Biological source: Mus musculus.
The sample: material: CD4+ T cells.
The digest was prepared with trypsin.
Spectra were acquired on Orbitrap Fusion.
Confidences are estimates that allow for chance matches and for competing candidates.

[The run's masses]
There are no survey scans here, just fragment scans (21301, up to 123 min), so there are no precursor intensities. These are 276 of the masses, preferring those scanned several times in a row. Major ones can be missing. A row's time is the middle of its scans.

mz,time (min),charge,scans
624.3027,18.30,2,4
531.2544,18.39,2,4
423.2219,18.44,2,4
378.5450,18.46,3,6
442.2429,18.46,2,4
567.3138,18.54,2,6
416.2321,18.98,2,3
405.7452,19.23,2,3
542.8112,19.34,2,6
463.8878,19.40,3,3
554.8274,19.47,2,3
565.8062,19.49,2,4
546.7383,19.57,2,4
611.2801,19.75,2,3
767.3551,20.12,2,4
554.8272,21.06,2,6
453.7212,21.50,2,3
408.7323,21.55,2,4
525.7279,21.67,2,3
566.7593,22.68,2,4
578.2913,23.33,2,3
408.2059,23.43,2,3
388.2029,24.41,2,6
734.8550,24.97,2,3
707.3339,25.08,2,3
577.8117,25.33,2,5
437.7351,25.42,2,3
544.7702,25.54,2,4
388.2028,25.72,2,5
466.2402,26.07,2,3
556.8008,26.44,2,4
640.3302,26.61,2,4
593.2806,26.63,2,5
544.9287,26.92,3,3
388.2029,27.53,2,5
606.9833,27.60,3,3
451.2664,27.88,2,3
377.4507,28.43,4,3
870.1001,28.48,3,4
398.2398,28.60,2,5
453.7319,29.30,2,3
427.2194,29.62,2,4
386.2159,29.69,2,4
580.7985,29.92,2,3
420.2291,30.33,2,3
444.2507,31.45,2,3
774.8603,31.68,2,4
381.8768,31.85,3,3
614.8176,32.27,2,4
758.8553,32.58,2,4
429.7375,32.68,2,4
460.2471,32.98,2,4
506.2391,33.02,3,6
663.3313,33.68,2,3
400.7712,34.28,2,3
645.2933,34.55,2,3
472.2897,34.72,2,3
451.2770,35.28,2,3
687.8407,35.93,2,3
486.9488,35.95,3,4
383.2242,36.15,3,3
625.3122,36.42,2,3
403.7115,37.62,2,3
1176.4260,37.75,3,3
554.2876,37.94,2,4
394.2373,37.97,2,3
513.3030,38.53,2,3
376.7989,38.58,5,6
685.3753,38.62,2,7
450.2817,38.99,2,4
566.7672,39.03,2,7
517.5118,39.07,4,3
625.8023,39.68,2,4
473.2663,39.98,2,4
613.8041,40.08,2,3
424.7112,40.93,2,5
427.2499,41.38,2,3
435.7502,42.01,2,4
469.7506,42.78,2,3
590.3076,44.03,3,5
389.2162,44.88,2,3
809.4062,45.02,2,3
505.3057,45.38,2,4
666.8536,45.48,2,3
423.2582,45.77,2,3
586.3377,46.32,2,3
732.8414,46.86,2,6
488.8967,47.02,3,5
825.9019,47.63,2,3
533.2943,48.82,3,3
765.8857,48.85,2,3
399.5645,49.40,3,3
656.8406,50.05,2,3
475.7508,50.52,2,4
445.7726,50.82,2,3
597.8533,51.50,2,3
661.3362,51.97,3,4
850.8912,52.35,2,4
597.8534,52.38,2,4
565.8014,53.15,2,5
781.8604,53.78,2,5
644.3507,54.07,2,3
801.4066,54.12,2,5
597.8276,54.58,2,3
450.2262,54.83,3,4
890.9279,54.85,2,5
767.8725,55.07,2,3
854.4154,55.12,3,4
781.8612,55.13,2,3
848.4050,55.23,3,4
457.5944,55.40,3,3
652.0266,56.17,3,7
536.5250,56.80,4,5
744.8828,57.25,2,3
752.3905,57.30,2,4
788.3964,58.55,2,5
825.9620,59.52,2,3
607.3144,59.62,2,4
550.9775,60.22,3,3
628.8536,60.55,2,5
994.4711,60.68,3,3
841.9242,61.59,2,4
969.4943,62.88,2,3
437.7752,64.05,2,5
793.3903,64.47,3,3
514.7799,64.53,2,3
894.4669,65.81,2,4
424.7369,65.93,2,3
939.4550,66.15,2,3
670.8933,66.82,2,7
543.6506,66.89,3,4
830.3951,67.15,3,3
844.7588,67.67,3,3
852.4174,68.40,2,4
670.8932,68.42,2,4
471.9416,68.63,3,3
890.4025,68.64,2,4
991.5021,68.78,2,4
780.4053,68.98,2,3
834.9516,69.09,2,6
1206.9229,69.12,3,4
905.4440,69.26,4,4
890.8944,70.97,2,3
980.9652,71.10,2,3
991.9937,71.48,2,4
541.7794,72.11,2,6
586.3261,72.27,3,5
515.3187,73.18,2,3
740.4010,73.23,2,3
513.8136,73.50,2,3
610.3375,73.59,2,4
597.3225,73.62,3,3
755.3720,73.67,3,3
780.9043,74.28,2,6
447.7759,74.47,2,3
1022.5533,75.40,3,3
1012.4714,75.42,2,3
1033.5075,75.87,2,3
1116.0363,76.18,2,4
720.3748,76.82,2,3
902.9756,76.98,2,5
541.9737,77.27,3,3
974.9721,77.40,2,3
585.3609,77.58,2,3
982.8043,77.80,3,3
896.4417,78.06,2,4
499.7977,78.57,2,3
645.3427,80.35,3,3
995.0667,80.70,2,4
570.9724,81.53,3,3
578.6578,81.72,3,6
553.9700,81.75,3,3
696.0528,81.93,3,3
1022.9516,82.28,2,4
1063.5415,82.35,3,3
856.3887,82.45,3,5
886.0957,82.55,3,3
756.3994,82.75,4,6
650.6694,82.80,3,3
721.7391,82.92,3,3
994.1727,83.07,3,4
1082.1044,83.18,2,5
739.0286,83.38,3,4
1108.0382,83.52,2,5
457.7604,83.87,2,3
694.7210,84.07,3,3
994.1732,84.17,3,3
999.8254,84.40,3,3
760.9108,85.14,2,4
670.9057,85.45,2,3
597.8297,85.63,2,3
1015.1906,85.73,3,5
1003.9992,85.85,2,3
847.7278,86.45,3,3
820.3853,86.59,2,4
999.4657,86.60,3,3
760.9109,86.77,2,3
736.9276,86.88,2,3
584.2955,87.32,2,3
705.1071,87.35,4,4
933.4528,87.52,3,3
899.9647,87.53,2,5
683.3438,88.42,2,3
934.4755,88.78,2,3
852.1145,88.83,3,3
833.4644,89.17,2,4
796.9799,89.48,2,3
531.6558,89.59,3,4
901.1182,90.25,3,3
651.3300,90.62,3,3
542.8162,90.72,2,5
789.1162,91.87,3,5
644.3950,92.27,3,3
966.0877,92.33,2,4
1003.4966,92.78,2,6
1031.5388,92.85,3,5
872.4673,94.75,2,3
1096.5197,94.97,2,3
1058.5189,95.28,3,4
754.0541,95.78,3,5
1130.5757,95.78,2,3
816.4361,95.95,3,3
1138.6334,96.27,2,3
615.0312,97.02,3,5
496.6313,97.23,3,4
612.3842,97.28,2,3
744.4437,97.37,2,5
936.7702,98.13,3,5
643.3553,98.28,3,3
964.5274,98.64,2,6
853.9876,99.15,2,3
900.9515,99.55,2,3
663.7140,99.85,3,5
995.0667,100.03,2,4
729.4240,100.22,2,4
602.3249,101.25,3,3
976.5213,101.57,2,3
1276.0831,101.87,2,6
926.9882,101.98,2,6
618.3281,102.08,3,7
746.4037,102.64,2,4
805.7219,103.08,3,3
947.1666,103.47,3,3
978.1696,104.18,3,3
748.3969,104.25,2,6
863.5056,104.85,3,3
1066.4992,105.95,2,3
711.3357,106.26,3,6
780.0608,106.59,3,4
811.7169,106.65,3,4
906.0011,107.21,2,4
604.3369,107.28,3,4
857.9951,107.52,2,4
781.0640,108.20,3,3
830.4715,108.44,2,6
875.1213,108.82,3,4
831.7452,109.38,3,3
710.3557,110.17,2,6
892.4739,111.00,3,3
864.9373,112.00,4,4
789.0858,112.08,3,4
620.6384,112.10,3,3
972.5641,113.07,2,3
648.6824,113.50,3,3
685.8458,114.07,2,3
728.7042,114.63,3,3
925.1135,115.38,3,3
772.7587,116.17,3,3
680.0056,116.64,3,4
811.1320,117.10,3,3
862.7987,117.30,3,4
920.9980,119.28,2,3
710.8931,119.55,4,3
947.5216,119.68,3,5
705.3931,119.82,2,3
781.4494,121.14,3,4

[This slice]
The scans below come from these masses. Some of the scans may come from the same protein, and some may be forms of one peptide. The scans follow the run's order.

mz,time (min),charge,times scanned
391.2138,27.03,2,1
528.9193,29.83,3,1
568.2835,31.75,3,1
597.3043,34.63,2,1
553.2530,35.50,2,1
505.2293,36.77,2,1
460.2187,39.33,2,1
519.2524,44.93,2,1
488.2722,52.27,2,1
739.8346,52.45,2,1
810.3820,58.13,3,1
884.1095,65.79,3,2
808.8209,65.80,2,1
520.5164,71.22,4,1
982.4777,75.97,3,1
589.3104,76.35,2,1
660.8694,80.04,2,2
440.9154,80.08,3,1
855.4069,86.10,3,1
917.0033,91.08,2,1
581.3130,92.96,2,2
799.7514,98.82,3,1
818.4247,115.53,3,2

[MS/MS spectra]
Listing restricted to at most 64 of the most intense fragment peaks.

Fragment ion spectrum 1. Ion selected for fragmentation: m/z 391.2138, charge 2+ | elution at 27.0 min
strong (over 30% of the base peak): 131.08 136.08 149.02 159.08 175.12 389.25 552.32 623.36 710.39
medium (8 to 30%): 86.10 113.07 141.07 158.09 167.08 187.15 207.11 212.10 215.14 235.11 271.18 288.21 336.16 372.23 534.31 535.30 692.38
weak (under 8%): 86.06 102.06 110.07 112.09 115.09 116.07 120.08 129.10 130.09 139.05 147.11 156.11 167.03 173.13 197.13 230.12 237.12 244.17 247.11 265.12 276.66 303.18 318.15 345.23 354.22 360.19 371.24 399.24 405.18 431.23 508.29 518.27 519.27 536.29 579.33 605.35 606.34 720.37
Fragment ions: 175.12 is y(1)+ +R; 288.21 is y(2)+ +L; 389.25 is y(3)+ +T; 552.32 is y(4)+ +Y; 276.66 is y(4)++; 623.36 is y(5)+ +A; 710.39 is y(6)+ +S; 159.08 is b(2)+ +AS; 230.12 is b(3)+ +A; 158.09 is y(1)-NH3+; 271.18 is y(2)-NH3+; 371.24 is y(3)-H2O+; 372.23 is y(3)-NH3+; 534.31 is y(4)-H2O+; 605.35 is y(5)-H2O+; 606.34 is y(5)-NH3+; 303.18 is y(5)-H2O++; 692.38 is y(6)-H2O+; 141.07 is b(2)-H2O+; 212.10 is b(3)-H2O+; 131.08 is a(2)+; 187.15 is internal-TL-CO; 197.13 is internal-TL-H2O; 207.11 is internal-AY-CO; 215.14 is internal-TL; 235.11 is internal-AY; 237.12 is internal-YT-CO; 247.11 is internal-YT-H2O; 265.12 is internal-YT; 318.15 is internal-AYT-H2O; 336.16 is internal-AYT; 86.10 is immonium L/I; 112.09 is immonium R-NH3; 136.08 is immonium Y
Possible peptides: {"ASAYTLR": "99%"}
Protein: Receptor-type tyrosine-protein phosphatase C (Ptprc, P06800)

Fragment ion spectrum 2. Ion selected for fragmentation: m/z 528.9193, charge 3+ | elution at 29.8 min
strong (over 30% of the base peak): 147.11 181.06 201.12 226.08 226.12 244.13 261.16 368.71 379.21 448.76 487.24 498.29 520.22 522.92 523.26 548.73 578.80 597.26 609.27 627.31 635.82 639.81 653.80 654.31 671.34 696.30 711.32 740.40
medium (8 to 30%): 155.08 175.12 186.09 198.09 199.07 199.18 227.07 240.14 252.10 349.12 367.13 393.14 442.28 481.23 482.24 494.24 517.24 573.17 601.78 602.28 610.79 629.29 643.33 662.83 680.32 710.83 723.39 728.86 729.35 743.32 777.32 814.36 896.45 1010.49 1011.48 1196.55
Fragment ions: 147.11 is y(1)+ +K; 261.16 is y(2)+ +N; 740.40 is y(7)+; 448.76 is y(8)++ +R; 498.29 is y(9)++ +V; 578.80 is y(10)++ +C[Carboxymethyl]; 635.82 is y(11)++ +N; 671.34 is y(12)++ +A; 728.86 is y(13)++ +D; 244.13 is y(2)-NH3+; 627.31 is y(11)-NH3++; 662.83 is y(12)-NH3++; 226.08 is b(2)-H2O+; 227.07 is b(2)-NH3+; 573.17 is b(5)-NH3+; 520.22 is b(9)-H2O++; 548.73 is b(10)-H2O++; 597.26 is b(11)-H2O++; 653.80 is b(12)-H2O++; 654.31 is b(12)-NH3++; 710.83 is b(13)-H2O++; 711.32 is b(13)-NH3++; 522.92 is parent-H2O+++; 523.26 is parent-NH3+++; 155.08 is internal-GP; 186.09 is internal-AN; 729.35 is y(13)++ isotope
Possible peptides: {"QDANC[Carboxymethyl]VRPDGPLNK": "99%"}
Protein: Receptor-type tyrosine-protein phosphatase C (Ptprc, P06800)

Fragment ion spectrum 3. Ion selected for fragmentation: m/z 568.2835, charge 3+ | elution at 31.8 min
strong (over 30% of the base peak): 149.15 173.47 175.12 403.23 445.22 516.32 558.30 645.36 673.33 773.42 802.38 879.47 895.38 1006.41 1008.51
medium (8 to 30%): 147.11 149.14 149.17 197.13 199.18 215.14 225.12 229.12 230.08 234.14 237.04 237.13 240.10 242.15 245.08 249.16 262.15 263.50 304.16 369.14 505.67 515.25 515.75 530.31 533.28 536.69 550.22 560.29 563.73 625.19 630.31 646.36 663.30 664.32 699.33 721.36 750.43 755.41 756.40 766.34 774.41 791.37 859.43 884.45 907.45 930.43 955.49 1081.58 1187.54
Fragment ions: 175.12 is y(1)+ +R; 304.16 is y(2)+ +E; 403.23 is y(3)+ +V; 516.32 is y(4)+ +L; 645.36 is y(5)+ +E; 773.42 is y(6)+ +Q; 445.22 is b(4)+; 558.30 is b(5)+ +L; 673.33 is b(6)+ +D; 802.38 is b(7)+ +E; 930.43 is b(8)+ +Q; 1187.54 is b(10)+ +QE; 755.41 is y(6)-H2O+; 756.40 is y(6)-NH3+; 884.45 is y(7)-NH3+; 721.36 is y(12)-H2O++; 530.31 is a(5)+
Possible peptides: {"RSSNLDEQQELVER": "99%"}
Protein: Receptor-type tyrosine-protein phosphatase C (Ptprc, P06800)

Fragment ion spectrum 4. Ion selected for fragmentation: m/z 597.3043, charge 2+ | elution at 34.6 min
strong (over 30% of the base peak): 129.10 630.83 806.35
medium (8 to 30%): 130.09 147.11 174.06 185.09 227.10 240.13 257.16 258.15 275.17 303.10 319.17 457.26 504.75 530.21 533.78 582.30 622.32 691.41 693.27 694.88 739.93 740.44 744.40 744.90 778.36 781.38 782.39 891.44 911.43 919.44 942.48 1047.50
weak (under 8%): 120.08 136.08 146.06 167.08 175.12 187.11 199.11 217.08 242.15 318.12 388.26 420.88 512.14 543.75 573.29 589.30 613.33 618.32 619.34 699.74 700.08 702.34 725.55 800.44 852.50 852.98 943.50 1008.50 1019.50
Fragment ions: 147.11 is y(1)+ +K; 275.17 is y(2)+ +Q; 388.26 is y(3)+ +I; 318.12 is b(2)+ +RC[Carboxymethyl]; 530.21 is b(4)+ +PD; 693.27 is b(5)+ +Y; 806.35 is b(6)+ +I; 919.44 is b(7)+ +I; 1047.50 is b(8)+ +Q; 129.10 is y(1)-H2O+; 130.09 is y(1)-NH3+; 257.16 is y(2)-H2O+; 258.15 is y(2)-NH3+; 1019.50 is y(8)-H2O+; 778.36 is a(6)+; 891.44 is a(7)+; 136.08 is immonium Y
Possible peptides: {"RC[Carboxymethyl]PDYIIQK": "99%"}
Protein: Receptor-type tyrosine-protein phosphatase C (Ptprc, P06800)

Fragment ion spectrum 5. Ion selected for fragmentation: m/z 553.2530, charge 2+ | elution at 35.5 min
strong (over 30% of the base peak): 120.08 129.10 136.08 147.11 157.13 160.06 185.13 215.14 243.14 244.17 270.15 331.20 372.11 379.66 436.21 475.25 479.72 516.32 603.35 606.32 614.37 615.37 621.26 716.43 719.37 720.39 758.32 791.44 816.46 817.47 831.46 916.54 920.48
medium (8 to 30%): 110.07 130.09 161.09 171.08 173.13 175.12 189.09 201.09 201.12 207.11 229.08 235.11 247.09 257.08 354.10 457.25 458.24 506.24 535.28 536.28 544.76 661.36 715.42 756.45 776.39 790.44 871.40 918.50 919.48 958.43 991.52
Fragment ions: 147.11 is y(1)+ +K; 244.17 is y(2)+ +P; 506.24 is y(4)+ +C[Carboxymethyl]T; 621.26 is y(5)+ +D; 758.32 is y(6)+ +H; 379.66 is y(6)++; 871.40 is y(7)+ +L; 436.21 is y(7)++; 958.43 is y(8)+ +S; 479.72 is y(8)++; 235.11 is b(2)+ +FS; 243.14 is b(4)++ +LH; 129.10 is y(1)-H2O+; 130.09 is y(1)-NH3+; 207.11 is a(2)+; 110.07 is immonium H; 120.08 is immonium F
Possible peptides: {"FSLHDC[Carboxymethyl]TPK": "99%"}
Protein: Receptor-type tyrosine-protein phosphatase C (Ptprc, P06800)

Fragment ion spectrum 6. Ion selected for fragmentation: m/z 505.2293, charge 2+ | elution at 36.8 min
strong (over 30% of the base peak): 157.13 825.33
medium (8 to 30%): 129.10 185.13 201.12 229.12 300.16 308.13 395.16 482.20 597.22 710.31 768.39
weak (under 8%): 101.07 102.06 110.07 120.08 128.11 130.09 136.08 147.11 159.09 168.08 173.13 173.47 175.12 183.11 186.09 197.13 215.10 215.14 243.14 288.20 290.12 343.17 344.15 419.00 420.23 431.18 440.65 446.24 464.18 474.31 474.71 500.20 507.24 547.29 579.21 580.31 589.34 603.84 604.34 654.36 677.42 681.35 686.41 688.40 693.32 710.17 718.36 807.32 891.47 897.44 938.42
Fragment ions: 147.11 is y(1)+ +K; 308.13 is y(2)+ +C[Carboxymethyl]; 395.16 is y(3)+ +S; 482.20 is y(4)+ +S; 597.22 is y(5)+ +D; 710.31 is y(6)+ +L; 825.33 is y(7)+ +D; 938.42 is y(8)+ +L; 185.13 is b(2)+ +AL; 300.16 is b(3)+ +D; 129.10 is y(1)-H2O+; 130.09 is y(1)-NH3+; 290.12 is y(2)-H2O+; 464.18 is y(4)-H2O+; 579.21 is y(5)-H2O+; 807.32 is y(7)-H2O+; 157.13 is a(2)+; 201.12 is internal-LD-CO; 229.12 is internal-LD; 344.15 is internal-DLD; 431.18 is internal-DLDS
Possible peptides: {"ALDLDSSC[Carboxymethyl]K": "99%"}
Protein: Stress-induced-phosphoprotein 1 (Stip1, Q60864)

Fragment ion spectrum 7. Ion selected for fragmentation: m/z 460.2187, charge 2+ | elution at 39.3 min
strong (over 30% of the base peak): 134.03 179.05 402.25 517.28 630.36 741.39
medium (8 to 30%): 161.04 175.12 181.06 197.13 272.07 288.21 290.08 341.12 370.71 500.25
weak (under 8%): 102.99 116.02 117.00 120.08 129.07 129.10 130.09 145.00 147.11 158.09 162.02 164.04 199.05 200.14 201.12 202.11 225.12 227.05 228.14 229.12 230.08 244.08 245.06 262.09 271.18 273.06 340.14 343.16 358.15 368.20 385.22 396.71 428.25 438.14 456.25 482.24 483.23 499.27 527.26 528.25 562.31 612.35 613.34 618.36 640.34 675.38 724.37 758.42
Fragment ions: 175.12 is y(1)+ +R; 288.21 is y(2)+ +L; 402.25 is y(3)+ +N; 517.28 is y(4)+ +D; 630.36 is y(5)+ +L; 758.42 is y(6)+ +Q; 290.08 is b(2)+ +C[Carboxymethyl]Q; 158.09 is y(1)-NH3+; 271.18 is y(2)-NH3+; 385.22 is y(3)-NH3+; 499.27 is y(4)-H2O+; 500.25 is y(4)-NH3+; 612.35 is y(5)-H2O+; 613.34 is y(5)-NH3+; 741.39 is y(6)-NH3+; 370.71 is y(6)-H2O++; 272.07 is b(2)-H2O+; 273.06 is b(2)-NH3+; 134.03 is a(1)+; 262.09 is a(2)+; 200.14 is internal-NL-CO; 201.12 is internal-LD-CO; 228.14 is internal-NL; 229.12 is internal-LD; 230.08 is internal-DN; 343.16 is internal-LDN
Possible peptides: {"C[Carboxymethyl]QLDNLR": "99%"}
Protein: Receptor-type tyrosine-protein phosphatase C (Ptprc, P06800)

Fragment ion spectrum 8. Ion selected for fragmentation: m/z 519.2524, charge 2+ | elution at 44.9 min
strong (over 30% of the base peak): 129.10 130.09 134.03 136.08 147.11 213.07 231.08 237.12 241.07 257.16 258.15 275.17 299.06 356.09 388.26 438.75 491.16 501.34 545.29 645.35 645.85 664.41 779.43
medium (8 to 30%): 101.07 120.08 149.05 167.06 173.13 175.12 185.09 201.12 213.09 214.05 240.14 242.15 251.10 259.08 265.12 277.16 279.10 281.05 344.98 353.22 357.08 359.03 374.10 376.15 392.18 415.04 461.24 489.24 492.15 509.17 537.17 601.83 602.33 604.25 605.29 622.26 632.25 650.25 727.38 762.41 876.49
Compared with scan 4, this peptide measures about 156.10 Da lighter. Recurring here: that scan's y(1)+, y(2)+ and y(3)+. Moved by the same mass: scan 4's b(4)+ to 374.10 (b(3)+ here), b(5)+ to 537.17 (b(4)+ here), b(6)+ to 650.25 (b(5)+ here).
Fragment ions: 147.11 is y(1)+ +K; 275.17 is y(2)+ +Q; 388.26 is y(3)+ +I; 501.34 is y(4)+ +I; 664.41 is y(5)+ +Y; 779.43 is y(6)+ +D; 876.49 is y(7)+ +P; 438.75 is y(7)++; 259.08 is b(2)+ +C[Carboxymethyl]P; 374.10 is b(3)+ +D; 537.17 is b(4)+ +Y; 650.25 is b(5)+ +I; 129.10 is y(1)-H2O+; 130.09 is y(1)-NH3+; 257.16 is y(2)-H2O+; 258.15 is y(2)-NH3+; 762.41 is y(6)-NH3+; 241.07 is b(2)-H2O+; 356.09 is b(3)-H2O+; 632.25 is b(5)-H2O+; 134.03 is a(1)+; 231.08 is a(2)+; 509.17 is a(4)+; 622.26 is a(5)+; 185.09 is internal-PD-CO; 213.09 is internal-PD; 242.15 is internal-IQ; 251.10 is internal-DY-CO; 277.16 is internal-YI; 279.10 is internal-DY; 376.15 is internal-PDY; 392.18 is internal-DYI; 489.24 is internal-PDYI; 101.07 is immonium Q; 136.08 is immonium Y
Possible peptides: {"C[Carboxymethyl]PDYIIQK": "99%"}
Protein: Receptor-type tyrosine-protein phosphatase C (Ptprc, P06800)

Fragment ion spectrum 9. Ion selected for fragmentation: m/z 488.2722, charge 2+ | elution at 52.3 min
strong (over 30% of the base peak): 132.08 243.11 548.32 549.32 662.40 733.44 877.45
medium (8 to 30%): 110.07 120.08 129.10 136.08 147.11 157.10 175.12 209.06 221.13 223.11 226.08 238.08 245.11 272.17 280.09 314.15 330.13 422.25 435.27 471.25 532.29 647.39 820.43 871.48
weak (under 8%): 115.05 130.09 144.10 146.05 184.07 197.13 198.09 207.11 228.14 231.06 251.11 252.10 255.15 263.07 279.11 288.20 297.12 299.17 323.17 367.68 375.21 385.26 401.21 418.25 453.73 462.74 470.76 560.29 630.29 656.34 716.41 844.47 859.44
Fragment ions: 175.12 is y(1)+ +R; 288.20 is y(2)+ +L; 435.27 is y(3)+ +F; 549.32 is y(4)+ +N; 662.40 is y(5)+ +I; 733.44 is y(6)+ +A; 243.11 is b(2)+ +NQ; 314.15 is b(3)+ +A; 418.25 is y(3)-NH3+; 532.29 is y(4)-NH3+; 716.41 is y(6)-NH3+; 844.47 is y(7)-NH3+; 226.08 is b(2)-NH3+; 297.12 is b(3)-NH3+; 228.14 is internal-IN; 299.17 is internal-AIN; 375.21 is internal-INF; 120.08 is immonium F
Possible peptides: {"NQAINFLR": "99%"}
Protein: Charged multivesicular body protein 1B2 (Chmp1b2, Q9CQD4)

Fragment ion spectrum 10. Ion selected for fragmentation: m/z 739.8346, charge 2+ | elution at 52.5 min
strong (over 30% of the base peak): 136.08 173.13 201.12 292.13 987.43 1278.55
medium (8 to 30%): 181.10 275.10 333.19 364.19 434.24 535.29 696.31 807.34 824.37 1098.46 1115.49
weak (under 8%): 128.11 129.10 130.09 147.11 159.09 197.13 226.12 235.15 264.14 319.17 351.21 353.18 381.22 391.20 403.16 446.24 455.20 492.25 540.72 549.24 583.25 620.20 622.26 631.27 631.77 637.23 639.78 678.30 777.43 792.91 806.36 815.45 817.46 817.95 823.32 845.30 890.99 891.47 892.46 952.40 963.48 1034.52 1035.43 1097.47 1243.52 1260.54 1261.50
Fragment ions: 147.11 is y(1)+ +K; 333.19 is y(2)+ +W; 434.24 is y(3)+ +T; 535.29 is y(4)+ +T; 696.31 is y(5)+ +C[Carboxymethyl]; 824.37 is y(6)+ +Q; 987.43 is y(7)+ +Y; 1115.49 is y(8)+ +Q; 1278.55 is y(9)+ +Y; 639.78 is y(9)++; 201.12 is b(2)+ +TV; 364.19 is b(3)+ +Y; 492.25 is b(4)+ +Q; 129.10 is y(1)-H2O+; 130.09 is y(1)-NH3+; 678.30 is y(5)-H2O+; 806.36 is y(6)-H2O+; 807.34 is y(6)-NH3+; 1097.47 is y(8)-H2O+; 1098.46 is y(8)-NH3+; 549.24 is y(8)-H2O++; 1260.54 is y(9)-H2O+; 631.27 is y(9)-NH3++; 173.13 is a(2)+; 264.14 is internal-YQ-CO; 292.13 is internal-YQ; 391.20 is internal-VYQ; 455.20 is internal-YQY; 136.08 is immonium Y; 159.09 is immonium W; 631.77 is y(9)-NH3++ isotope
Possible peptides: {"TVYQYQC[Carboxymethyl]TTWK": "99%"}
Protein: Receptor-type tyrosine-protein phosphatase C (Ptprc, P06800)

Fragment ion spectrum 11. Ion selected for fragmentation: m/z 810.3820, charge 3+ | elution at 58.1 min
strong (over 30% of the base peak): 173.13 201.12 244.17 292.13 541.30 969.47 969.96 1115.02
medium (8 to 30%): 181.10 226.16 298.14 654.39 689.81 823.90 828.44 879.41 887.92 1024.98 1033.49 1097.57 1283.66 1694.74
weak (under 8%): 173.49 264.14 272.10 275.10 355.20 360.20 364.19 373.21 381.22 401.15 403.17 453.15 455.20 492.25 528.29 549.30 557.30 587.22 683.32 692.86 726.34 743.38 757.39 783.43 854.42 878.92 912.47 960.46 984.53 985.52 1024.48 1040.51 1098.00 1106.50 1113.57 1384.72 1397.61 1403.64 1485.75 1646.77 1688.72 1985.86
Relative to scan 10, the neutral mass is about 950.47 Da heavier. The peaks in common include that scan's b(2)+, b(3)+ and b(4)+. Shifted by that mass, divided by the ion's charge: scan 10's y(2)+ to 1283.66 (y(11)+ here), y(3)+ to 1384.72 (y(12)+ here), y(4)+ to 1485.75 (y(13)+ here), y(5)+ to 1646.77 (y(14)+ here), y(9)++ to 1115.02 (y(18)++ here).
Fragment ions: 244.17 is y(2)+ +PK; 373.21 is y(3)+ +E; 541.30 is y(5)+ +PA; 654.39 is y(6)+ +L; 783.43 is y(7)+ +E; 912.47 is y(8)+ +E; 549.30 is y(10)++ +KG; 1283.66 is y(11)+ +W; 1384.72 is y(12)+ +T; 692.86 is y(12)++; 1485.75 is y(13)+ +T; 743.38 is y(13)++; 1646.77 is y(14)+ +C[Carboxymethyl]; 823.90 is y(14)++; 887.92 is y(15)++ +Q; 1033.49 is y(17)++ +QY; 1115.02 is y(18)++ +Y; 201.12 is b(2)+ +TV; 364.19 is b(3)+ +Y; 492.25 is b(4)+ +Q; 226.16 is y(2)-H2O+; 355.20 is y(3)-H2O+; 878.92 is y(15)-H2O++; 879.41 is y(15)-NH3++; 960.46 is y(16)-H2O++; 1024.48 is y(17)-H2O++; 1024.98 is y(17)-NH3++; 1106.50 is y(18)-NH3++; 173.13 is a(2)+; 264.14 is internal-YQ-CO; 292.13 is internal-YQ; 298.14 is internal-PAE; 455.20 is internal-YQY
Possible peptides: {"TVYQYQC[Carboxymethyl]TTWKGEELPAEPK": "99%"}
Protein: Receptor-type tyrosine-protein phosphatase C (Ptprc, P06800)

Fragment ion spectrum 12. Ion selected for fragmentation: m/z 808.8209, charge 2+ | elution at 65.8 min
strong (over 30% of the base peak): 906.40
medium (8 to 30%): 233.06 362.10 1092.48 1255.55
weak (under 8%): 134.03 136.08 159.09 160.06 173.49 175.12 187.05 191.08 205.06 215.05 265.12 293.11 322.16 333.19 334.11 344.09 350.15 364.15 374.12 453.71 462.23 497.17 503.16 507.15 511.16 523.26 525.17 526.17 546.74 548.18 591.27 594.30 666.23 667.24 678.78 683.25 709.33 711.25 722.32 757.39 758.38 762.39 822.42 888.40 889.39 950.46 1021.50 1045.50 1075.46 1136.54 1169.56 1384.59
Fragment ions: 175.12 is y(1)+ +R; 333.19 is y(3)+ +GT; 462.23 is y(4)+ +E; 591.27 is y(5)+ +E; 722.32 is y(6)+ +M; 906.40 is y(8)+ +PS; 453.71 is y(8)++; 1092.48 is y(9)+ +W; 546.74 is y(9)++; 1255.55 is y(10)+ +Y; 1384.59 is y(11)+ +E; 233.06 is b(2)+ +C[Carboxymethyl]A; 362.10 is b(3)+ +E; 525.17 is b(4)+ +Y; 711.25 is b(5)+ +W; 888.40 is y(8)-H2O+; 1075.46 is y(9)-NH3+; 215.05 is b(2)-H2O+; 344.09 is b(3)-H2O+; 507.15 is b(4)-H2O+; 134.03 is a(1)+; 205.06 is a(2)+; 334.11 is a(3)+; 497.17 is a(4)+; 683.25 is a(5)+; 293.11 is internal-EY; 350.15 is internal-YW; 364.15 is internal-AEY; 136.08 is immonium Y; 159.09 is immonium W
Possible peptides: {"C[Carboxymethyl]AEYWPSMEEGTR": "99%"}
Protein: Receptor-type tyrosine-protein phosphatase C (Ptprc, P06800)

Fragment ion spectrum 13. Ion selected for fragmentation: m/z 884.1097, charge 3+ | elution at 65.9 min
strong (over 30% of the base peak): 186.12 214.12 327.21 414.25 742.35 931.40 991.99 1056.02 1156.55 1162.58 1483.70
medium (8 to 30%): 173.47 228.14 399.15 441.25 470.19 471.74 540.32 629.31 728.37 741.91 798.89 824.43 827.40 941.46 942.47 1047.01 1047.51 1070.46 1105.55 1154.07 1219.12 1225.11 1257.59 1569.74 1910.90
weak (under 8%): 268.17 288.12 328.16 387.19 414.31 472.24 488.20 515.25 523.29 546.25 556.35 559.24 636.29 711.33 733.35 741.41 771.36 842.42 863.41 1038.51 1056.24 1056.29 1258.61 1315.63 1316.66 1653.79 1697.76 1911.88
Fragment ions: 414.25 is y(4)+; 931.40 is y(9)+; 1156.55 is y(11)+ +PK; 1257.59 is y(12)+ +T; 629.31 is y(12)++; 1483.70 is y(14)+ +PE; 742.35 is y(14)++; 798.89 is y(15)++ +I; 1653.79 is y(16)+ +G; 827.40 is y(16)++; 941.46 is y(18)++ +DL; 991.99 is y(19)++ +T; 1056.02 is y(20)++ +Q; 1105.55 is y(21)++ +V; 1162.58 is y(22)++ +N; 1219.12 is y(23)++ +I; 214.12 is b(2)+ +NV; 327.21 is b(3)+ +I; 441.25 is b(4)+ +N; 540.32 is b(5)+ +V; 733.35 is y(14)-H2O++; 1047.01 is y(20)-H2O++; 1047.51 is y(20)-NH3++; 1154.07 is y(22)-NH3++; 523.29 is b(5)-NH3+; 186.12 is a(2)+; 228.14 is internal-IN; 268.17 is internal-GIP; 387.19 is internal-TDLG
Possible peptides: {"NVINVQTDLGIPETPKPSC[Carboxymethyl]GDPAAR": "99%"}
Protein: Receptor-type tyrosine-protein phosphatase C (Ptprc, P06800)

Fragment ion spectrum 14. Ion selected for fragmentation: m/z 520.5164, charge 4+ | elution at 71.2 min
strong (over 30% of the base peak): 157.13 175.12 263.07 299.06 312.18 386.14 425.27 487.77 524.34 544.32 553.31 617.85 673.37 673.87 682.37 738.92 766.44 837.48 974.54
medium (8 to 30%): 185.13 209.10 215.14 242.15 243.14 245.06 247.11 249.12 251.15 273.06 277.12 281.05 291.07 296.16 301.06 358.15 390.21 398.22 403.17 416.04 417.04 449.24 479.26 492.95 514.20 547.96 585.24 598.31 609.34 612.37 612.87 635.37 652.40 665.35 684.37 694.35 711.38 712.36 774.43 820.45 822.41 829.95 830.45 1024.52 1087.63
Fragment ions: 175.12 is y(1)+ +R; 312.18 is y(2)+ +H; 425.27 is y(3)+ +I; 524.34 is y(4)+ +V; 652.40 is y(5)+ +Q; 766.44 is y(6)+ +N; 837.48 is y(7)+ +A; 974.54 is y(8)+ +H; 487.77 is y(8)++; 1087.63 is y(9)+ +L; 544.32 is y(9)++; 617.85 is y(10)++ +F; 682.37 is y(11)++ +E; 738.92 is y(12)++ +L; 492.95 is y(12)+++; 774.43 is y(13)++ +A; 291.07 is b(2)+ +EC[Carboxymethyl]; 635.37 is y(5)-NH3+; 820.45 is y(7)-NH3+; 479.26 is y(8)-NH3++; 609.34 is y(10)-NH3++; 673.37 is y(11)-H2O++; 829.95 is y(14)-NH3++; 273.06 is b(2)-H2O+; 386.14 is b(3)-H2O+; 514.20 is b(4)-H2O+; 585.24 is b(5)-H2O+; 263.07 is a(2)+; 157.13 is internal-AL-CO; 185.13 is internal-AL; 209.10 is internal-HA; 215.14 is internal-LE-CO; 242.15 is internal-LQ; 243.14 is internal-LE; 249.12 is internal-EF-CO; 251.15 is internal-LH; 277.12 is internal-EF; 390.21 is internal-LEF; 398.22 is internal-FLH; 403.17 is internal-C[Carboxymethyl]LQ; 673.87 is y(11)-H2O++ isotope; 830.45 is y(14)-NH3++ isotope
Possible peptides: {"EC[Carboxymethyl]LQALEFLHANQVIHR": "99%"}
Protein: Serine/threonine-protein kinase PAK 2 (Pak2, Q8CIN4)

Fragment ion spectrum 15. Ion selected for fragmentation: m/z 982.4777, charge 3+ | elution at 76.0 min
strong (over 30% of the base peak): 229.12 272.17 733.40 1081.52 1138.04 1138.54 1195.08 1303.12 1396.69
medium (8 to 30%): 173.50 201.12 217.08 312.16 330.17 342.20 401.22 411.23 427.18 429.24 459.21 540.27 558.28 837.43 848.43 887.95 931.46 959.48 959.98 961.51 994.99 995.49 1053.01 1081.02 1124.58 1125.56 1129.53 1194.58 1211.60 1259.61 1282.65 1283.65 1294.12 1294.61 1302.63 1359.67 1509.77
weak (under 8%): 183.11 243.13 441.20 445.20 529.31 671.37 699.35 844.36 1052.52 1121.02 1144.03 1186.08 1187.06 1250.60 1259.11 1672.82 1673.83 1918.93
Fragment ions: 272.17 is y(2)+ +PR; 401.22 is y(3)+ +E; 529.31 is y(4)+ +K; 733.40 is y(6)+ +GF; 848.43 is y(7)+ +D; 961.51 is y(8)+ +I; 1124.58 is y(9)+ +Y; 1211.60 is y(10)+ +S; 1282.65 is y(11)+ +A; 1396.69 is y(12)+ +N; 1509.77 is y(13)+ +I; 1672.82 is y(14)+ +Y; 959.48 is y(17)++ +GST; 994.99 is y(18)++ +A; 1052.52 is y(19)++ +D; 1081.02 is y(20)++ +G; 1138.04 is y(21)++ +N; 1194.58 is y(22)++ +I; 1259.11 is y(23)++ +E; 1302.63 is y(24)++ +S; 229.12 is b(2)+ +VE; 342.20 is b(3)+ +L; 429.24 is b(4)+ +S; 558.28 is b(5)+ +E; 671.37 is b(6)+ +I; 1129.53 is y(21)-NH3++; 1250.60 is y(23)-NH3++; 1294.12 is y(24)-NH3++; 411.23 is b(4)-H2O+; 540.27 is b(5)-H2O+; 201.12 is a(2)+; 217.08 is internal-SE; 243.13 is internal-EL; 312.16 is internal-ELS-H2O; 330.17 is internal-ELS; 459.21 is internal-ELSE; 959.98 is y(17)++ isotope; 995.49 is y(18)++ isotope; 1081.52 is y(20)++ isotope; 1195.08 is y(22)++ isotope; 1283.65 is y(11)+ isotope; 1294.61 is y(24)-NH3++ isotope; 1673.83 is y(14)+ isotope
Possible peptides: {"VELSEINGDAGSTYINASYIDGFKEPR": "99%"}
Protein: Receptor-type tyrosine-protein phosphatase C (Ptprc, P06800)

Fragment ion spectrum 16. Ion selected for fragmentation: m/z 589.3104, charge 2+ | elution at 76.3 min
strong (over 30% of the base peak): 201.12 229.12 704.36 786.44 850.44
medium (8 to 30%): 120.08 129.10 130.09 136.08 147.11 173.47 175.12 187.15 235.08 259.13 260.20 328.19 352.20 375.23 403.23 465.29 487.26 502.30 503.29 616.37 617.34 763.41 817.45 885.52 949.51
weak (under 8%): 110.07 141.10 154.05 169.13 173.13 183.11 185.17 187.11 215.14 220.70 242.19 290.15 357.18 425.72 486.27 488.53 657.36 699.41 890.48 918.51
Fragment ions: 147.11 is y(1)+ +K; 260.20 is y(2)+ +L; 375.23 is y(3)+ +D; 503.29 is y(4)+ +Q; 616.37 is y(5)+ +I; 763.41 is y(6)+ +M[Oxidation]; 850.44 is y(7)+ +S; 425.72 is y(7)++; 949.51 is y(8)+ +V; 229.12 is b(2)+ +DL; 328.19 is b(3)+ +V; 129.10 is y(1)-H2O+; 130.09 is y(1)-NH3+; 242.19 is y(2)-H2O+; 699.41 is y(6)-CH4SO+; 786.44 is y(7)-CH4SO+; 201.12 is a(2)+; 187.11 is internal-VS; 235.08 is internal-SM[Oxidation]; 357.18 is internal-IQD
Possible peptides: {"DLVSM[Oxidation]IQDLK": "99%"}
Protein: Receptor-type tyrosine-protein phosphatase C (Ptprc, P06800)

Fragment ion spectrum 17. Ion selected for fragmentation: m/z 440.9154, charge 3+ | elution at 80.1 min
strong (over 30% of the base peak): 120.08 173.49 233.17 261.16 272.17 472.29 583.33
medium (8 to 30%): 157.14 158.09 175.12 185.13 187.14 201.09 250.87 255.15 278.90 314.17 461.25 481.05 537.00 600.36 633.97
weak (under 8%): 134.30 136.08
Fragment ions: 175.12 is y(1)+ +R; 272.17 is y(2)+ +P; 472.29 is y(4)+ +SI; 600.36 is y(5)+ +Q; 261.16 is b(2)+ +LF; 158.09 is y(1)-NH3+; 255.15 is y(2)-NH3+; 583.33 is y(5)-NH3+; 233.17 is a(2)+; 157.14 is internal-LA-CO; 185.13 is internal-LA; 201.09 is internal-AE; 314.17 is internal-LAE; 461.25 is internal-FLAE; 120.08 is immonium F
Possible peptides: {"LFLAEFQSIPR": "99%"}
Protein: Receptor-type tyrosine-protein phosphatase C (Ptprc, P06800)

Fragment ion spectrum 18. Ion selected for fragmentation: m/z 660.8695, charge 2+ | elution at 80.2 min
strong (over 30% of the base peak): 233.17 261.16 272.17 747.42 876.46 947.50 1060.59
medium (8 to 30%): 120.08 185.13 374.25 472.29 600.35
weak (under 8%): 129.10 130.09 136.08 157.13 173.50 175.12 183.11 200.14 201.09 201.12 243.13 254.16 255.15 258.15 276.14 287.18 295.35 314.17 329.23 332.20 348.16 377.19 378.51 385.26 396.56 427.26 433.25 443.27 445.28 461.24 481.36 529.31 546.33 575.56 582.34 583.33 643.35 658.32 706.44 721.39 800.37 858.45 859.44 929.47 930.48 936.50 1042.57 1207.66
The same neutral mass as scan 17, in a different charge state and at about the same time. Recurring here: scan 17's b(2)+, y(1)+, y(2)+, y(4)+ and y(5)+.
Fragment ions: 175.12 is y(1)+ +R; 272.17 is y(2)+ +P; 385.26 is y(3)+ +I; 472.29 is y(4)+ +S; 600.35 is y(5)+ +Q; 747.42 is y(6)+ +F; 876.46 is y(7)+ +E; 947.50 is y(8)+ +A; 1060.59 is y(9)+ +L; 1207.66 is y(10)+ +F; 261.16 is b(2)+ +LF; 374.25 is b(3)+ +L; 445.28 is b(4)+ +A; 721.39 is b(6)+ +EF; 936.50 is b(8)+ +QS; 255.15 is y(2)-NH3+; 582.34 is y(5)-H2O+; 583.33 is y(5)-NH3+; 858.45 is y(7)-H2O+; 859.44 is y(7)-NH3+; 930.48 is y(8)-NH3+; 1042.57 is y(9)-H2O+; 233.17 is a(2)+; 157.13 is internal-LA-CO; 183.11 is internal-SI-H2O; 185.13 is internal-LA; 201.09 is internal-AE; 201.12 is internal-SI; 276.14 is internal-FQ; 314.17 is internal-LAE; 332.20 is internal-FLA; 348.16 is internal-AEF; 461.24 is internal-FLAE; 120.08 is immonium F
Possible peptides: {"LFLAEFQSIPR": "99%"}
Protein: Receptor-type tyrosine-protein phosphatase C (Ptprc, P06800)

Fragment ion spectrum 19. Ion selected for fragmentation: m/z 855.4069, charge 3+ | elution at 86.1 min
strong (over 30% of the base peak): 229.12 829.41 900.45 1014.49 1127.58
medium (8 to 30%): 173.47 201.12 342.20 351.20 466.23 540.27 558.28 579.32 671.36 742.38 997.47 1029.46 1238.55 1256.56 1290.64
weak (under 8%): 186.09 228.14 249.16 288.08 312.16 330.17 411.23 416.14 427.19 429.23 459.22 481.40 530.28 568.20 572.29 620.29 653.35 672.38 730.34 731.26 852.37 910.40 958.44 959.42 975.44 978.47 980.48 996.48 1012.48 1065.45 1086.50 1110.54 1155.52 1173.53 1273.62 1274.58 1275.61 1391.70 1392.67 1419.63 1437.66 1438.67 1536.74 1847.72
Against scan 15, this peptide measures about 381.21 Da lighter. Recurring here: that scan's b(2)+, b(3)+, b(4)+, b(5)+ and b(6)+.
Fragment ions: 351.20 is y(3)+ +GFK; 466.23 is y(4)+ +D; 579.32 is y(5)+ +I; 742.38 is y(6)+ +Y; 829.41 is y(7)+ +S; 900.45 is y(8)+ +A; 1014.49 is y(9)+ +N; 1127.58 is y(10)+ +I; 1290.64 is y(11)+ +Y; 1391.70 is y(12)+ +T; 229.12 is b(2)+ +VE; 342.20 is b(3)+ +L; 429.23 is b(4)+ +S; 558.28 is b(5)+ +E; 671.36 is b(6)+ +I; 958.44 is b(9)+ +N[Deamidated]GD; 1086.50 is b(11)+ +AG; 1173.53 is b(12)+ +S; 1274.58 is b(13)+ +T; 1437.66 is b(14)+ +Y; 996.48 is y(9)-H2O+; 997.47 is y(9)-NH3+; 1273.62 is y(11)-NH3+; 411.23 is b(4)-H2O+; 540.27 is b(5)-H2O+; 653.35 is b(6)-H2O+; 1155.52 is b(12)-H2O+; 1256.56 is b(13)-H2O+; 1419.63 is b(14)-H2O+; 201.12 is a(2)+; 530.28 is a(5)+; 186.09 is internal-NA; 228.14 is internal-IN; 288.08 is internal-N[Deamidated]GD; 312.16 is internal-ELS-H2O; 330.17 is internal-ELS; 1438.67 is b(14)+ isotope
Possible peptides: {"VELSEIN[Deamidated]GDAGSTYINASYIDGFK": "90%"}
Protein: Receptor-type tyrosine-protein phosphatase C (Ptprc, P06800)

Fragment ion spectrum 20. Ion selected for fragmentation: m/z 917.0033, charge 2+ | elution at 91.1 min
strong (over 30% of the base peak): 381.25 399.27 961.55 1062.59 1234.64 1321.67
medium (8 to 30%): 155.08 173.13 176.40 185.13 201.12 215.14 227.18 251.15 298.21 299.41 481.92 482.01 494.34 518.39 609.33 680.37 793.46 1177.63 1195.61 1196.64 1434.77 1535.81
Fragment ions: 609.33 is y(5)+; 680.37 is y(6)+ +A; 793.46 is y(7)+ +L; 961.55 is y(9)+ +PA; 1062.59 is y(10)+ +T; 1177.63 is y(11)+ +D; 1234.64 is y(12)+ +G; 1321.67 is y(13)+ +S; 1434.77 is y(14)+ +L; 1535.81 is y(15)+ +T; 185.13 is b(2)+ +AL; 298.21 is b(3)+ +I; 399.27 is b(4)+ +T; 381.25 is b(4)-H2O+; 494.34 is b(5)-H2O+; 173.13 is internal-LS-CO; 201.12 is internal-LS; 215.14 is internal-IT; 227.18 is internal-LI
Possible peptides: {"ALITLSGDTPALAFDLSK": "99%"}
Protein: Protein PAXX (Paxx, Q8K0Y7)

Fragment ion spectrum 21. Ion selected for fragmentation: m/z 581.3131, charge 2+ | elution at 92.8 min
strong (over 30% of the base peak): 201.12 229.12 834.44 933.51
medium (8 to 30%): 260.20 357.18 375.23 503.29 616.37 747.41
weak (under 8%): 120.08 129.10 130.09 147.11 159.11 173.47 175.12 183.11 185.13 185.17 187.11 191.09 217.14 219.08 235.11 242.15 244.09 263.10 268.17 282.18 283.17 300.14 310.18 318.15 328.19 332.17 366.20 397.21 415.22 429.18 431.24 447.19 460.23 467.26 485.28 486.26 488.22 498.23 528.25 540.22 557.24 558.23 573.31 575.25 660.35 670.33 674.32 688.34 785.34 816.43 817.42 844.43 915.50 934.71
Relative to scan 16, this peptide measures about 15.99 Da lighter. Recurring here: scan 16's b(2)+, b(3)+, y(1)+, y(2)+, y(3)+, y(4)+ and y(5)+. Moved by the same mass: scan 16's y(6)+ to 747.41, y(7)+ to 834.44, y(8)+ to 933.51.
Fragment ions: 147.11 is y(1)+ +K; 260.20 is y(2)+ +L; 375.23 is y(3)+ +D; 503.29 is y(4)+ +Q; 616.37 is y(5)+ +I; 747.41 is y(6)+ +M; 834.44 is y(7)+ +S; 933.51 is y(8)+ +V; 467.26 is y(8)++; 229.12 is b(2)+ +DL; 328.19 is b(3)+ +V; 415.22 is b(4)+ +S; 129.10 is y(1)-H2O+; 130.09 is y(1)-NH3+; 485.28 is y(4)-H2O+; 486.26 is y(4)-NH3+; 816.43 is y(7)-H2O+; 817.42 is y(7)-NH3+; 915.50 is y(8)-H2O+; 310.18 is b(3)-H2O+; 397.21 is b(4)-H2O+; 528.25 is b(5)-H2O+; 201.12 is a(2)+; 159.11 is internal-VS-CO; 187.11 is internal-VS; 191.09 is internal-SM-CO; 219.08 is internal-SM; 242.15 is internal-IQ; 244.09 is internal-QD; 300.14 is internal-VSM-H2O; 318.15 is internal-VSM; 332.17 is internal-SMI; 357.18 is internal-IQD; 431.24 is internal-LVSM; 460.23 is internal-SMIQ; 488.22 is internal-MIQD
Possible peptides: {"DLVSMIQDLK": "99%"}
Protein: Receptor-type tyrosine-protein phosphatase C (Ptprc, P06800)

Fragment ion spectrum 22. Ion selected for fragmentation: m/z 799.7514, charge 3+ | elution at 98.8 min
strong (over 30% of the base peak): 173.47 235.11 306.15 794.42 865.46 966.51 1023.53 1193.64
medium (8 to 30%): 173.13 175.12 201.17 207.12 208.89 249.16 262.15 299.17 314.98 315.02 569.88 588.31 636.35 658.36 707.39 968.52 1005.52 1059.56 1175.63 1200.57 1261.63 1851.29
Fragment ions: 175.12 is y(1)+ +R; 262.15 is y(2)+ +S; 636.35 is y(5)+ +QFV; 707.39 is y(6)+ +A; 794.42 is y(7)+ +S; 865.46 is y(8)+ +A; 966.51 is y(9)+ +T; 1023.53 is y(10)+ +G; 1193.64 is y(12)+ +GL; 968.52 is y(19)++; 235.11 is b(2)+ +SF; 306.15 is b(3)+ +A; 1005.52 is y(10)-H2O+; 1175.63 is y(12)-H2O+; 588.31 is y(12)-H2O++; 658.36 is b(7)-H2O+; 207.12 is a(2)+; 299.17 is internal-IQG
Possible peptides: {"SFAVGTLAESIQGLGTASAQFVSR": "99%"}
Protein: Importin-4 (Ipo4, Q8VI75)

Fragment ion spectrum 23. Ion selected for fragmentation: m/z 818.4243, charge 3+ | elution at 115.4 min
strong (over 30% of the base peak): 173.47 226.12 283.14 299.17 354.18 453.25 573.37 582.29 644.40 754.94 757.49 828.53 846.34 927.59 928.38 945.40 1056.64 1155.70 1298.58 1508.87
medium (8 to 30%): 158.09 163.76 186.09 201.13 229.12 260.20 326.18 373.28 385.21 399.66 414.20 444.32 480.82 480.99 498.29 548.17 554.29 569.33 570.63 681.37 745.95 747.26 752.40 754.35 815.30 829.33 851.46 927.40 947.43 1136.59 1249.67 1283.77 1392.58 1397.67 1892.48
Fragment ions: 260.20 is y(2)+ +IK; 373.28 is y(3)+ +L; 444.32 is y(4)+ +A; 573.37 is y(5)+ +E; 644.40 is y(6)+ +A; 757.49 is y(7)+ +L; 828.53 is y(8)+ +A; 927.59 is y(9)+ +V; 1056.64 is y(10)+ +E; 1155.70 is y(11)+ +V; 1283.77 is y(13)+ +GA; 1508.87 is y(16)+ +PGA; 754.94 is y(16)++; 186.09 is b(2)+ +NA; 299.17 is b(3)+ +I; 414.20 is b(4)+ +D; 747.26 is b(7)+ +DGC[Carboxymethyl]; 846.34 is b(8)+ +V; 945.40 is b(9)+ +V; 1298.58 is b(14)+; 927.40 is b(9)-H2O+; 928.38 is b(9)-NH3+; 158.09 is a(2)+; 201.13 is internal-ID-CO; 226.12 is internal-PGA; 229.12 is internal-ID; 283.14 is internal-PGAG; 354.18 is internal-PGAGA; 385.21 is internal-ALAE; 453.25 is internal-PGAGAV
Possible peptides: {"NAIDDGC[Carboxymethyl]VVPGAGAVEVALAEALIK": "99%"}
Protein: T-complex protein 1 subunit zeta (Cct6a, P80317)

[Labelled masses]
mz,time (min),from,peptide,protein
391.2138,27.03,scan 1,ASAYTLR,Ptprc
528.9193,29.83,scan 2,QDANC[Carboxymethyl]VRPDGPLNK,Ptprc
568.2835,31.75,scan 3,RSSNLDEQQELVER,Ptprc
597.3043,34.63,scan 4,RC[Carboxymethyl]PDYIIQK,Ptprc
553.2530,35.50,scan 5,FSLHDC[Carboxymethyl]TPK,Ptprc
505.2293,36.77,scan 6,ALDLDSSC[Carboxymethyl]K,Stip1
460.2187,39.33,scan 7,C[Carboxymethyl]QLDNLR,Ptprc
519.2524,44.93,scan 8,C[Carboxymethyl]PDYIIQK,Ptprc
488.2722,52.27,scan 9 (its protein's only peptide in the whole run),NQAINFLR,Chmp1b2 (rests on one peptide)
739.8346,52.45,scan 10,TVYQYQC[Carboxymethyl]TTWK,Ptprc
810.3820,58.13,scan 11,TVYQYQC[Carboxymethyl]TTWKGEELPAEPK,Ptprc
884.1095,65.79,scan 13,NVINVQTDLGIPETPKPSC[Carboxymethyl]GDPAAR,Ptprc
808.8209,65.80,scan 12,C[Carboxymethyl]AEYWPSMEEGTR,Ptprc
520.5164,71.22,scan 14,EC[Carboxymethyl]LQALEFLHANQVIHR,Pak2
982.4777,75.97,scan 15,VELSEINGDAGSTYINASYIDGFKEPR,Ptprc
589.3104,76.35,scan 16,DLVSM[Oxidation]IQDLK,Ptprc
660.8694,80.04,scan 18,LFLAEFQSIPR,Ptprc
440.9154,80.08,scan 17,LFLAEFQSIPR,Ptprc
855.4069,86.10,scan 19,VELSEIN[Deamidated]GDAGSTYINASYIDGFK,Ptprc
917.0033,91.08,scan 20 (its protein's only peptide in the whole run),ALITLSGDTPALAFDLSK,Paxx (rests on one peptide)
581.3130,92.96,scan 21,DLVSMIQDLK,Ptprc
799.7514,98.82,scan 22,SFAVGTLAESIQGLGTASAQFVSR,Ipo4
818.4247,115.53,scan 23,NAIDDGC[Carboxymethyl]VVPGAGAVEVALAEALIK,Cct6a

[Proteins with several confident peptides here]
- Scans 1, 2, 3, 4, 5, 7, 8, 10, 11, 12, 13, 15, 16, 17, 18, 19 and 21: 15 peptides of Receptor-type tyrosine-protein phosphatase C (Ptprc, P06800). These scans cover residues 280-288, 339-345, 366-390, 597-610, 641-651, 683-709, 751-763, 777-785, 1085-1091, 1105-1134 and 1244-1257 of its 1293 residues.